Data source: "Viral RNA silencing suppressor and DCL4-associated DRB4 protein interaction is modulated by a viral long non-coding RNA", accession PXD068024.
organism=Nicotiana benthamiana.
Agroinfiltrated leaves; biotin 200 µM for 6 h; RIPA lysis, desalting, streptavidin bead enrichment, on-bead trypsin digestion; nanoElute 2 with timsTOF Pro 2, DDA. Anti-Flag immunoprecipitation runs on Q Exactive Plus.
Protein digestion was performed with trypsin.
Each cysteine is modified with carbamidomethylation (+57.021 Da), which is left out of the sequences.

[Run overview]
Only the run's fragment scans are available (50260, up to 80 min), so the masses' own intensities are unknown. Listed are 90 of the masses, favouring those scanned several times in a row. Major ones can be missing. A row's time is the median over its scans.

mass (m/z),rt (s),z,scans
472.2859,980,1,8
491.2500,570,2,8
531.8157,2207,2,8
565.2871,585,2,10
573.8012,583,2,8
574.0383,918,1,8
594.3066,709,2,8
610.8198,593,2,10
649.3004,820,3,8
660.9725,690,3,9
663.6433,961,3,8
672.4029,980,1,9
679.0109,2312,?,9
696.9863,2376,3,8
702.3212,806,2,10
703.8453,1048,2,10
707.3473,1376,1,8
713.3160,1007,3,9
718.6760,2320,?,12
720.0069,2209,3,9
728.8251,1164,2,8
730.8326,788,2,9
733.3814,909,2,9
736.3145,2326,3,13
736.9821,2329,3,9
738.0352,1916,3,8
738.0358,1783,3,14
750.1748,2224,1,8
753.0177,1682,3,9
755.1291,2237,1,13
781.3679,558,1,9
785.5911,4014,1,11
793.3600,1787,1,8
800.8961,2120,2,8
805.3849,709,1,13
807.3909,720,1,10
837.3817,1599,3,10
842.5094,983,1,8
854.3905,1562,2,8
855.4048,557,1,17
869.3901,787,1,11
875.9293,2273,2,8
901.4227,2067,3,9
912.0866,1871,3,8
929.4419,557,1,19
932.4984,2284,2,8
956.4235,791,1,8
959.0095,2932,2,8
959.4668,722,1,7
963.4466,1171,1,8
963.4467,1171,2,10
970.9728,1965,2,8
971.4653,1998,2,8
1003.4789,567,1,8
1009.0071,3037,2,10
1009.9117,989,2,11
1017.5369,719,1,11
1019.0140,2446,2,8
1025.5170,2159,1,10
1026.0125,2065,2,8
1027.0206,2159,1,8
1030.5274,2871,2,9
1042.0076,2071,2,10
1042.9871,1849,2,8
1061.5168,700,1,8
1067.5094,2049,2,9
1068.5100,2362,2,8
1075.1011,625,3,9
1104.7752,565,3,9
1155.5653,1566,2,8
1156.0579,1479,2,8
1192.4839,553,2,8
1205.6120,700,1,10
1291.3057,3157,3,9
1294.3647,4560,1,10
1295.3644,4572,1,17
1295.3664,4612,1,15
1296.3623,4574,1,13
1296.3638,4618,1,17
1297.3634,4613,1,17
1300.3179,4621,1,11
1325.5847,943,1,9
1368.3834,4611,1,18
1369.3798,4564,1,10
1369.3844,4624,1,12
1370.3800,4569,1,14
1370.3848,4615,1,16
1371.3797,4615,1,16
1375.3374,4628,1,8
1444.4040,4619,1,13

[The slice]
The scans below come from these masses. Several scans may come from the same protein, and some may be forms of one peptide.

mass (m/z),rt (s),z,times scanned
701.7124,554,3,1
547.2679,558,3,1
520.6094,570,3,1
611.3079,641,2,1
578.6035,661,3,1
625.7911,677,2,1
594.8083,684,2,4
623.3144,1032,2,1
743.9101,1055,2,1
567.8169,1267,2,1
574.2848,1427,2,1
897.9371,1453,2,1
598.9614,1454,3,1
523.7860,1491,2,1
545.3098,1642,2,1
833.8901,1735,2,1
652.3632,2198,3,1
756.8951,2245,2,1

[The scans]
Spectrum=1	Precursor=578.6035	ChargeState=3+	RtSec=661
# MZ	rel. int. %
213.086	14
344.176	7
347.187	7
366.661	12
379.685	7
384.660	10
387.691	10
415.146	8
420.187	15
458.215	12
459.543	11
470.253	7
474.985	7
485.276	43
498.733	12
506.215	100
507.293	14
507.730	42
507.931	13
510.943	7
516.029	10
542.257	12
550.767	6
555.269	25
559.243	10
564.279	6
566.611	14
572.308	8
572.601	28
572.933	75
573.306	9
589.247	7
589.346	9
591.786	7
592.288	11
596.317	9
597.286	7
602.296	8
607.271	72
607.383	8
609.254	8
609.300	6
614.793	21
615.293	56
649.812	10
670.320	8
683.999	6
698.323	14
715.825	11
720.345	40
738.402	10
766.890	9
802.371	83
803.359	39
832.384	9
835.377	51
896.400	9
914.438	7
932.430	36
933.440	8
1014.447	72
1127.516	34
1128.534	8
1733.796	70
Possible identities:
1) NRITSDDPDLTSDER	50%
2) NRLTSDDPDLTSDER	50%
These differ only by I and L, which have the same mass.
Protein: Dual specificity protein phosphatase 4 (LOC104243439, A0A1U7Y1B2, Nicotiana sylvestris)
Explained peaks (best match): 506.22 (y4); 607.27 (y5); 720.35 (y6); 835.38 (y7); 932.43 (y8); 485.28 (b4); 572.31 (b5); 344.18 (b6^2+); 802.37 (b7); 1014.45 (b9); 507.73 (b9^2+); 1127.52 (b10); 564.28 (b10^2+); 614.79 (b11^2+); 715.83 (b13^2+); 589.25 (y5-18); 914.44 (y8-18); 458.22 (y8-17^2+); 670.32 (b6-17); 555.27 (b10-18^2+); 572.60 (p-18^3+); 572.93 (p-17^3+); 1733.80 (p); 213.09 (int DP); 415.15 (int SDDP); 933.44 (y8 isotope)

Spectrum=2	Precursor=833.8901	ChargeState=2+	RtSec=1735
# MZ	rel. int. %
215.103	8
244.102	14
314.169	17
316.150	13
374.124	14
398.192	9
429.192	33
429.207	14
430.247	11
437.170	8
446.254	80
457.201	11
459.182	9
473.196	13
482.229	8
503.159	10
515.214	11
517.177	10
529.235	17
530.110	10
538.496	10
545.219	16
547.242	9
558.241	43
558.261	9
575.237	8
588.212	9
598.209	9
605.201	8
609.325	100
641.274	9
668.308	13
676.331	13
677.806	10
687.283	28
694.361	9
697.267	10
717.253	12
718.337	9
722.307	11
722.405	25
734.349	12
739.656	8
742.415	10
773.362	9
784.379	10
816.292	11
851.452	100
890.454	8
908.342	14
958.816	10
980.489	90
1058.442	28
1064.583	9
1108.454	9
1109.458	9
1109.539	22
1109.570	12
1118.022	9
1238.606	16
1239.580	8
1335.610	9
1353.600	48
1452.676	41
Possible identities:
1) DVVDEEEEIYGLEK	99%
Protein: Proton pump-interactor 1-like isoform X1 (LOC104210171, A0A1U7USU9, Nicotiana sylvestris)
Explained peaks: 446.25 (y4); 609.33 (y5); 722.41 (y6); 851.45 (y7); 980.49 (y8); 1109.54 (y9); 1353.60 (y11); 1452.68 (y12); 215.10 (b2); 314.17 (b3); 429.19 (b4); 558.24 (b5); 687.28 (b6); 1058.44 (b9); 482.23 (y8-17^2+); 1335.61 (y11-18); 668.31 (y11-18^2+); 718.34 (y12-17^2+); 503.16 (int DEEE); 517.18 (int EEEE)

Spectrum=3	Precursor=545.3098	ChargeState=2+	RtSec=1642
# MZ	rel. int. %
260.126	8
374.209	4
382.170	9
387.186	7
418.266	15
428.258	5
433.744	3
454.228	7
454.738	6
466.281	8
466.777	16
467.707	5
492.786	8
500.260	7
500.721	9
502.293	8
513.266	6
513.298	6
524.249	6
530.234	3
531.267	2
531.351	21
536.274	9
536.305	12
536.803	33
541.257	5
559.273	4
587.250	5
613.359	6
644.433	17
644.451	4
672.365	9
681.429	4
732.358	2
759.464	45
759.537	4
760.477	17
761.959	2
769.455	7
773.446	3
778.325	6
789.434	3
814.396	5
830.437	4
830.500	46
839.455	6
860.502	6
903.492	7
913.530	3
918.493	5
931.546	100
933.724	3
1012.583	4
Possible identities:
1) SATADILTGLK	99%
Protein: Dual specificity protein phosphatase 4 (LOC104243439, A0A1U7Y1B2, Nicotiana sylvestris)
Explained peaks: 418.27 (y4); 531.35 (y5); 644.43 (y6); 759.46 (y7); 830.50 (y8); 931.55 (y9); 466.28 (y9^2+); 260.13 (b3); 559.27 (b6); 672.37 (b7); 830.44 (b9); 913.53 (y9-18); 492.79 (y10-18^2+); 541.26 (b6-18); 536.31 (p-18^2+); 536.80 (p-17^2+)

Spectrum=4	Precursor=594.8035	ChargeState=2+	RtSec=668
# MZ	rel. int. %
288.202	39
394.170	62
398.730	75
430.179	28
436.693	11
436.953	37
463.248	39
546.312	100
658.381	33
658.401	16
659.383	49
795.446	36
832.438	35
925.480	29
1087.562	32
Possible identities:
1) TYEHIQELR	98%
Protein: Proton pump-interactor 1-like isoform X1 (LOC104210171, A0A1U7USU9, Nicotiana sylvestris)
Explained peaks: 288.20 (y2); 658.38 (y5); 795.45 (y6); 1087.56 (y8)

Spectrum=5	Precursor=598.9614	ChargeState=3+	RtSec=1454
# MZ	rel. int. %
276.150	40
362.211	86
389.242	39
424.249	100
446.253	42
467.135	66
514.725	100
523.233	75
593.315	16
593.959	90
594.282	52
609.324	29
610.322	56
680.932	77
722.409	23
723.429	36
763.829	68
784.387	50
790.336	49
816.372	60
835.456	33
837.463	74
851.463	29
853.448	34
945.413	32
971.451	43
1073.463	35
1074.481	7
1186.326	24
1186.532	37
Against scan 2, the neutral mass is about 128.10 Da heavier. Shared peaks include scan 2's y4, y5, y6 and y7. Shifted by that mass: that scan's b9 to 1186.53 (b10 here).
Possible identities:
1) KDVVDEEEEIYGLEK	90%
Protein: Proton pump-interactor 1-like isoform X1 (LOC104210171, A0A1U7USU9, Nicotiana sylvestris)
Explained peaks: 276.15 (y2); 389.24 (y3); 446.25 (y4); 609.32 (y5); 722.41 (y6); 851.46 (y7); 1073.46 (b9); 1186.53 (b10); 424.25 (b4-18); 816.37 (b14-17^2+)

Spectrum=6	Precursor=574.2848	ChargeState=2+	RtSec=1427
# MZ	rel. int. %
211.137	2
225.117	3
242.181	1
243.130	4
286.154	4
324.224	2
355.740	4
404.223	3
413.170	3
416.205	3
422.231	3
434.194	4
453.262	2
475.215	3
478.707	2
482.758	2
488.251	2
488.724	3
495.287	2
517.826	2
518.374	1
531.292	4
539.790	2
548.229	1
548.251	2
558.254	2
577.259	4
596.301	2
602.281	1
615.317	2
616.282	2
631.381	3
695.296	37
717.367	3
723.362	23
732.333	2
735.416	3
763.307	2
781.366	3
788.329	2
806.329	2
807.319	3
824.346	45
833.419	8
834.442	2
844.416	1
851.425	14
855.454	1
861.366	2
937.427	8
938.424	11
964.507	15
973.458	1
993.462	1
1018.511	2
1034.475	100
Possible identities:
1) IPLEFDEER	99%
Protein: Dual specificity protein phosphatase 4 (LOC104243439, A0A1U7Y1B2, Nicotiana sylvestris)
Explained peaks: 548.23 (y4); 695.30 (y5); 824.35 (y6); 937.43 (y7); 1034.48 (y8); 324.22 (b3); 453.26 (b4); 844.42 (b7); 973.46 (b8); 286.15 (y2-18); 806.33 (y6-18); 807.32 (y6-17); 602.28 (int PLEFD)

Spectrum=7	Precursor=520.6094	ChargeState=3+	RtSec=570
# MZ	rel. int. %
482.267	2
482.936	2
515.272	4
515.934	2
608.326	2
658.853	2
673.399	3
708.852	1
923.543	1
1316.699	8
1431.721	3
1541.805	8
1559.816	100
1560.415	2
Possible identities:
1) DKTYEHIQELRK	90%
Protein: Proton pump-interactor 1-like isoform X1 (LOC104210171, A0A1U7USU9, Nicotiana sylvestris)
Explained peaks: 673.40 (y5); 923.54 (y7); 608.33 (y9^2+); 1316.70 (y10); 658.85 (y10^2+); 482.27 (y11^3+); 1559.82 (p)

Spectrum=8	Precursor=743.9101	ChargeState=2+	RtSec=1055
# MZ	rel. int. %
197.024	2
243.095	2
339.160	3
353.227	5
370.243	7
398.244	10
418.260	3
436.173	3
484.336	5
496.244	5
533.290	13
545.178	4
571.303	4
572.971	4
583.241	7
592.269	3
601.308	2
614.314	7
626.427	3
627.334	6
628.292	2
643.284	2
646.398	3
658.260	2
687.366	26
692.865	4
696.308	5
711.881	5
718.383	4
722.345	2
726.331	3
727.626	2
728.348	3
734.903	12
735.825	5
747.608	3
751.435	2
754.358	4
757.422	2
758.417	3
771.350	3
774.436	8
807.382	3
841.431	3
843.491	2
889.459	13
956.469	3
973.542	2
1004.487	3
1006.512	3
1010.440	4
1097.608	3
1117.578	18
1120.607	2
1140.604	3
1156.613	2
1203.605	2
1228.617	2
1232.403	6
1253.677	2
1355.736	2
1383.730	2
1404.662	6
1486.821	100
Possible identities:
1) LKQIDDQIDAISK	99%
Protein: Proton pump-interactor 1-like isoform X1 (LOC104210171, A0A1U7USU9, Nicotiana sylvestris)
Explained peaks: 418.26 (y4); 533.29 (y5); 774.44 (y7); 889.46 (y8); 1004.49 (y9); 1117.58 (y10); 687.37 (y12^2+); 370.24 (b3); 841.43 (b7); 1140.60 (b10); 1253.68 (b11); 627.33 (b11^2+); 757.42 (y7-17); 1228.62 (y11-17); 614.31 (y11-18^2+); 1355.74 (y12-18); 734.90 (p-18^2+)

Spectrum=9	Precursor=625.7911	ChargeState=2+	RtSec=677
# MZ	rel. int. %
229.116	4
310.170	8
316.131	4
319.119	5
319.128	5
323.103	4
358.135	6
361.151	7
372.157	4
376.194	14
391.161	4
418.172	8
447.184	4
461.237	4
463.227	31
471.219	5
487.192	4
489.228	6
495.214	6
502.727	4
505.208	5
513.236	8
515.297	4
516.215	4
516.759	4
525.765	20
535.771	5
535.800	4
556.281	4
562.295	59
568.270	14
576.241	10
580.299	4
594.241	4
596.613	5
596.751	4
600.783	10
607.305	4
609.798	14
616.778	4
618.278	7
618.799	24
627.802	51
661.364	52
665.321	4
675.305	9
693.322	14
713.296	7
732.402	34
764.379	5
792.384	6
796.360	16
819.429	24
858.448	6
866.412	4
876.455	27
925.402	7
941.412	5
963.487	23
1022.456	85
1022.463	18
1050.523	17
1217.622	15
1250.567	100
Possible identities:
1) DLPEGHYEYK	95%
Protein: Dual specificity protein phosphatase 4 (LOC104243439, A0A1U7Y1B2, Nicotiana sylvestris)
Explained peaks: 310.17 (y2); 796.36 (y6); 925.40 (y7); 1022.46 (y8); 568.27 (y9^2+); 229.12 (b2); 941.41 (b8); 502.73 (y8-18^2+); 616.78 (p-18^2+); 1250.57 (p)

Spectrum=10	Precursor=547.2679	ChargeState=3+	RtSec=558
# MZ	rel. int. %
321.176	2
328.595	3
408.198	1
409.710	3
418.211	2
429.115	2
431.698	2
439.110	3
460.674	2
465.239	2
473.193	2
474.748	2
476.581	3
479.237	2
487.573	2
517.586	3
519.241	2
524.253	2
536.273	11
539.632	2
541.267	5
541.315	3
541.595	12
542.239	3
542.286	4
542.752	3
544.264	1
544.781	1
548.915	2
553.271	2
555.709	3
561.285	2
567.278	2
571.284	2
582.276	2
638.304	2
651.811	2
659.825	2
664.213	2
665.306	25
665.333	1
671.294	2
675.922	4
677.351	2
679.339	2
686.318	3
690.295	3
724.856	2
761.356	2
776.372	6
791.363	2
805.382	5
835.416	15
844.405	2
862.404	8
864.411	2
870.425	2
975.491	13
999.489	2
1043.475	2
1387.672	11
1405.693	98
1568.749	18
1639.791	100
Possible identities:
1) AYSRPTEGLEQSSSK	99%
Protein: Uncharacterized protein LOC104213436 (LOC104213436, A0A1U7V4B5, Nicotiana sylvestris)
Explained peaks: 321.18 (y3); 536.27 (y5); 665.31 (y6); 835.42 (y8); 418.21 (y8^2+); 659.83 (y12^2+); 1405.69 (y13); 1568.75 (y14); 805.38 (b7); 862.40 (b8); 431.70 (b8^2+); 975.49 (b9); 519.24 (y5-17); 761.36 (y7-17); 524.25 (y10-18^2+); 1387.67 (y13-18); 776.37 (y14-17^2+); 844.41 (b8-18); 479.24 (b9-18^2+); 544.26 (b10-17^2+); 651.81 (b12-17^2+); 541.27 (p-18^3+); 541.60 (p-17^3+); 1639.79 (p)

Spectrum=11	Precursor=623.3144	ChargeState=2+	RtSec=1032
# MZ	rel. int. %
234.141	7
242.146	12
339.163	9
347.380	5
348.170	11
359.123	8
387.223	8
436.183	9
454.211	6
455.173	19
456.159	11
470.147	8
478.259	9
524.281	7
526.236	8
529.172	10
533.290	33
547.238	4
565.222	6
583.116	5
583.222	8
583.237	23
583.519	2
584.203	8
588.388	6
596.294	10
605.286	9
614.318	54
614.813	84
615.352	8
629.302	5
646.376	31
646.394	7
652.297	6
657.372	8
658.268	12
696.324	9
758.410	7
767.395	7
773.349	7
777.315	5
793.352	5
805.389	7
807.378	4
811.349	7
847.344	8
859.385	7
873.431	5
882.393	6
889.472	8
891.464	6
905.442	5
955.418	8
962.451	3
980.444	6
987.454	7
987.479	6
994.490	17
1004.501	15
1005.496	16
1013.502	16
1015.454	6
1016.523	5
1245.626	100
Against scan 8, this peptide measures about 241.19 Da lighter. Shared peaks include that scan's y5, y8 and y9.
Possible identities:
1) QIDDQIDAISK	98%
Protein: Proton pump-interactor 1-like isoform X1 (LOC104210171, A0A1U7USU9, Nicotiana sylvestris)
Explained peaks: 234.14 (y2); 533.29 (y5); 646.38 (y6); 889.47 (y8); 1004.50 (y9); 242.15 (b2); 987.45 (y9-17); 339.16 (b3-18); 455.17 (b4-17); 583.24 (b5-17); 696.32 (b6-17); 811.35 (b7-17); 882.39 (b8-17); 994.49 (b9-18); 614.32 (p-18^2+); 614.81 (p-17^2+); 1245.63 (p); 1005.50 (y9 isotope)

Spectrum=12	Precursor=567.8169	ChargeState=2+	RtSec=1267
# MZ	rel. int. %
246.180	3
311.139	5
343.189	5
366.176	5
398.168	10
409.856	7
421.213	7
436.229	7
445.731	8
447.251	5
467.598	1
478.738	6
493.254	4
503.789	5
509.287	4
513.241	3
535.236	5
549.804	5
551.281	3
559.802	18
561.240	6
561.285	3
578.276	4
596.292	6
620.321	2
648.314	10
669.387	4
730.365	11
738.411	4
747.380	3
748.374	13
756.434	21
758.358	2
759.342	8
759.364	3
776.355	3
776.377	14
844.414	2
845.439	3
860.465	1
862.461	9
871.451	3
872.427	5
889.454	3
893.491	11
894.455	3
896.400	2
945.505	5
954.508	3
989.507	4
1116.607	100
Possible identities:
1) QIHSFYLVK	50%
2) QIHSFYIVK	50%
These differ only by I and L, which have the same mass.
Protein: Proton pump-interactor 1-like isoform X1 (LOC104210171, A0A1U7USU9, Nicotiana sylvestris)
Explained peaks (best match): 246.18 (y2); 669.39 (y5); 756.43 (y6); 893.49 (y7); 447.25 (y7^2+); 503.79 (y8^2+); 776.38 (b6); 889.45 (b7); 738.41 (y6-18); 596.29 (b5-17); 758.36 (b6-18); 759.34 (b6-17); 871.45 (b7-18); 872.43 (b7-17); 436.23 (b7-18^2+); 748.37 (a6)

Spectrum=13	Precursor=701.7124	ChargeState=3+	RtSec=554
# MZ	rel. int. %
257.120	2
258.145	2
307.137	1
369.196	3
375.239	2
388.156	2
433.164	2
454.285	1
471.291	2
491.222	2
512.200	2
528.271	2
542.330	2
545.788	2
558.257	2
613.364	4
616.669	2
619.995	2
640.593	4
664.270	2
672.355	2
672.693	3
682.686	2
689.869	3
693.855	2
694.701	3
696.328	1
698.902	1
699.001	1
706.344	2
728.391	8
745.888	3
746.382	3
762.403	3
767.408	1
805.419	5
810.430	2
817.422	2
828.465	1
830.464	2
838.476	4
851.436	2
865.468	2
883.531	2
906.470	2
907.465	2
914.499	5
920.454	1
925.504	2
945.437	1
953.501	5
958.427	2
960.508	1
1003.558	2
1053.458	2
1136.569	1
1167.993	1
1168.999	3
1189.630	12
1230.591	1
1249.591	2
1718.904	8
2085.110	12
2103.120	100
Possible identities:
1) ANAKPVKEDHVSVDAAPVQK	99%
Protein: Proton pump-interactor 1-like isoform X1 (LOC104210171, A0A1U7USU9, Nicotiana sylvestris)
Explained peaks: 471.29 (y4); 542.33 (y5); 613.36 (y6); 728.39 (y7); 914.50 (y9); 1718.90 (y16); 257.12 (b3); 838.48 (b8); 953.50 (b9); 545.79 (b10^2+); 1189.63 (b11); 745.89 (b14^2+); 258.15 (y2-17); 810.43 (y8-17); 851.44 (y16-17^2+); 906.47 (b18-17^2+); 925.50 (a9); 2103.12 (p)

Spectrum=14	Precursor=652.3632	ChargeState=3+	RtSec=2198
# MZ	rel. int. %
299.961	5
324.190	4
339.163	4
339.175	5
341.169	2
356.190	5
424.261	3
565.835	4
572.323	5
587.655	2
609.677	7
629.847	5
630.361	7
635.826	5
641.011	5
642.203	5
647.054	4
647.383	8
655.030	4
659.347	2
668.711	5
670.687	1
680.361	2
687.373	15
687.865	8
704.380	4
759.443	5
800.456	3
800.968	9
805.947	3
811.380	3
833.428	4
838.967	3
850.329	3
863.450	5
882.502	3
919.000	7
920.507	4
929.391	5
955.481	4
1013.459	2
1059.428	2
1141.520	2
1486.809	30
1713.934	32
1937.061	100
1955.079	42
Possible identities:
1) QINLLDEELKEVVEKR	90%
Protein: Proton pump-interactor 1-like isoform X1 (LOC104210171, A0A1U7USU9, Nicotiana sylvestris)
Explained peaks: 759.44 (y6); 629.85 (y10^2+); 687.37 (y11^2+); 1486.81 (y12); 800.46 (y13^2+); 1713.93 (y14); 609.68 (y15^3+); 356.19 (b3); 955.48 (b8); 339.16 (b3-17); 680.36 (b6-17); 704.38 (b12-17^2+); 1955.08 (p)

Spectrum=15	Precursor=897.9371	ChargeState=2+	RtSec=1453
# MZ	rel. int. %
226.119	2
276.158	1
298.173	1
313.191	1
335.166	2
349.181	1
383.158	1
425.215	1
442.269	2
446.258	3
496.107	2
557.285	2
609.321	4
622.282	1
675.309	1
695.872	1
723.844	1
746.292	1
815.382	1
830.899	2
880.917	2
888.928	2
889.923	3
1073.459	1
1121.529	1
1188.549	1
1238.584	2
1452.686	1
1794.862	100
Same neutral mass as scan 5, in a different charge state and at about the same time. Recurring here: scan 5's b9, y2, y4 and y5.
Possible identities:
1) KDVVDEEEEIYGLEK	99%
Protein: Proton pump-interactor 1-like isoform X1 (LOC104210171, A0A1U7USU9, Nicotiana sylvestris)
Explained peaks: 276.16 (y2); 446.26 (y4); 609.32 (y5); 1238.58 (y10); 1452.69 (y12); 442.27 (b4); 557.29 (b5); 815.38 (b7); 1073.46 (b9); 675.31 (b11^2+); 226.12 (b2-18); 888.93 (p-18^2+); 1794.86 (p)

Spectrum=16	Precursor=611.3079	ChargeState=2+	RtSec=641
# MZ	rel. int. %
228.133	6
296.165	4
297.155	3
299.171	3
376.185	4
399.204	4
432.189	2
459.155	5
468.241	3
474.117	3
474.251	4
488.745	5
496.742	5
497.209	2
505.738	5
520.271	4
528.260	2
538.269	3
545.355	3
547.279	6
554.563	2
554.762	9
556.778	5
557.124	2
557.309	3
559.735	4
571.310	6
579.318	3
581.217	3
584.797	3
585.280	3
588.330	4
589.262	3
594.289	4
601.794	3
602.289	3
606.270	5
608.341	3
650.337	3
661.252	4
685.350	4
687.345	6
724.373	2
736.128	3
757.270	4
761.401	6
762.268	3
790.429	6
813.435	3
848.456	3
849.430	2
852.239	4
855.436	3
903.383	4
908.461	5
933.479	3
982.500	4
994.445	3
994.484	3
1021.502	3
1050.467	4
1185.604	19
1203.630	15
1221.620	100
Possible identities:
1) INM[Oxidation]GTTIVNDK	65%
2) none of these	35%
Protein: Uncharacterized protein LOC104217549 (LOC104217549, A0A1U7VIF3, Nicotiana sylvestris), if the peptide is right
Explained peaks: 376.19 (y3); 588.33 (y5); 790.43 (y7); 994.48 (y9); 554.76 (y10^2+); 228.13 (b2); 432.19 (b4); 571.31 (y5-17); 488.75 (y9-18^2+)

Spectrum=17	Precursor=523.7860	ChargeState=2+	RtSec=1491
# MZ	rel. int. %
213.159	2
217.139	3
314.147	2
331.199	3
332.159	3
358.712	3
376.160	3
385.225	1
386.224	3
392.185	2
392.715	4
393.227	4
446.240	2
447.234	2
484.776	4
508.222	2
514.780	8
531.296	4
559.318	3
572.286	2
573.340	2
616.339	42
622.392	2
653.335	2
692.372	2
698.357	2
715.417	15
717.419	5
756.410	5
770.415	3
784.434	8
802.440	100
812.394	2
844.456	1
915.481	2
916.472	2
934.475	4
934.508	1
Possible identities:
1) LMSVGLDGVR	99%
Protein: Proton pump-interactor 1-like isoform X1 (LOC104210171, A0A1U7USU9, Nicotiana sylvestris)
Explained peaks: 446.24 (y4); 559.32 (y5); 616.34 (y6); 715.42 (y7); 802.44 (y8); 332.16 (b3); 784.43 (y8-18); 392.72 (y8-18^2+); 915.48 (y9-18); 916.47 (y9-17); 698.36 (b7-18); 217.14 (a2); 514.78 (p-18^2+)

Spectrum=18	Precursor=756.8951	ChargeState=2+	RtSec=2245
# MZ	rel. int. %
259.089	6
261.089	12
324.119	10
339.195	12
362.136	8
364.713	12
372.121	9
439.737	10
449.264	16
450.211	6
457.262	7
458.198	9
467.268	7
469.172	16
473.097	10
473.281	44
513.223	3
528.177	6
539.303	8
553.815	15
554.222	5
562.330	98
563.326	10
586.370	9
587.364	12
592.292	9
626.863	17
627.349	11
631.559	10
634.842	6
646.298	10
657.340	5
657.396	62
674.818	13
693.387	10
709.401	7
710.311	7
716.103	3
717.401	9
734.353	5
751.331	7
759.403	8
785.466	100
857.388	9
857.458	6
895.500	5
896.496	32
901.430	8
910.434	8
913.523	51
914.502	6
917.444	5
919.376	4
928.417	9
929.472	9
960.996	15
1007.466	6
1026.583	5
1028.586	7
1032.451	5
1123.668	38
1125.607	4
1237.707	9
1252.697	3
Possible identities:
1) EMEPLQQALGQLR	99%
Protein: Proton pump-interactor 1-like isoform X1 (LOC104210171, A0A1U7USU9, Nicotiana sylvestris)
Explained peaks: 473.28 (y4); 586.37 (y5); 657.40 (y6); 785.47 (y7); 913.52 (y8); 457.26 (y8^2+); 1123.67 (y10); 562.33 (y10^2+); 1252.70 (y11); 626.86 (y11^2+); 261.09 (b2); 896.50 (y8-17); 553.82 (y10-17^2+); 372.12 (b3-18); 469.17 (b4-18); 710.31 (b6-18); 362.14 (a3)

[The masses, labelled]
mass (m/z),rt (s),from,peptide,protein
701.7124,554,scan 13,ANAKPVKEDHVSVDAAPVQK,Proton pump-interactor 1-like isoform X1 (A0A1U7USU9)
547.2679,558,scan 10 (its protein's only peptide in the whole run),AYSRPTEGLEQSSSK,Uncharacterized protein LOC104213436 (A0A1U7V4B5) (rests on one peptide)
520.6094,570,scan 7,DKTYEHIQELRK,Proton pump-interactor 1-like isoform X1 (A0A1U7USU9)
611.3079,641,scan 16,INM[Oxidation]GTTIVNDK (uncertain),"Uncharacterized protein LOC104217549 (A0A1U7VIF3), if the peptide is right"
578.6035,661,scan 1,NRITSDDPDLTSDER (I or L uncertain),Dual specificity protein phosphatase 4 (A0A1U7Y1B2)
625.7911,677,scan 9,DLPEGHYEYK,Dual specificity protein phosphatase 4 (A0A1U7Y1B2)
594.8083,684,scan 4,TYEHIQELR,Proton pump-interactor 1-like isoform X1 (A0A1U7USU9)
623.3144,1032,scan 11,QIDDQIDAISK,Proton pump-interactor 1-like isoform X1 (A0A1U7USU9)
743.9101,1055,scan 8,LKQIDDQIDAISK,Proton pump-interactor 1-like isoform X1 (A0A1U7USU9)
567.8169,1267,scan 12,QIHSFYLVK (I or L uncertain),Proton pump-interactor 1-like isoform X1 (A0A1U7USU9)
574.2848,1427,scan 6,IPLEFDEER,Dual specificity protein phosphatase 4 (A0A1U7Y1B2)
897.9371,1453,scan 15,KDVVDEEEEIYGLEK,Proton pump-interactor 1-like isoform X1 (A0A1U7USU9)
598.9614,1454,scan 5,KDVVDEEEEIYGLEK,Proton pump-interactor 1-like isoform X1 (A0A1U7USU9)
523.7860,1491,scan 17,LMSVGLDGVR,Proton pump-interactor 1-like isoform X1 (A0A1U7USU9)
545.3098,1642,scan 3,SATADILTGLK,Dual specificity protein phosphatase 4 (A0A1U7Y1B2)
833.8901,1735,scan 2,DVVDEEEEIYGLEK,Proton pump-interactor 1-like isoform X1 (A0A1U7USU9)
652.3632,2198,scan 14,QINLLDEELKEVVEKR,Proton pump-interactor 1-like isoform X1 (A0A1U7USU9)
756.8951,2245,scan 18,EMEPLQQALGQLR,Proton pump-interactor 1-like isoform X1 (A0A1U7USU9)

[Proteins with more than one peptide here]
- Scans 1, 3, 6 and 9: 4 peptides of Dual specificity protein phosphatase 4 (LOC104243439, A0A1U7Y1B2, Nicotiana sylvestris). These scans cover residues 238-248, 277-285, 293-302 and 347-361 of its 375 residues.
- Scans 2, 4, 5, 7, 8, 11, 12, 13, 14, 15, 17 and 18: 11 peptides of Proton pump-interactor 1-like isoform X1 (LOC104210171, A0A1U7USU9, Nicotiana sylvestris). These scans cover residues 76-84, 152-164, 248-257, 267-307, 407-426 and 450-464 of its 630 residues.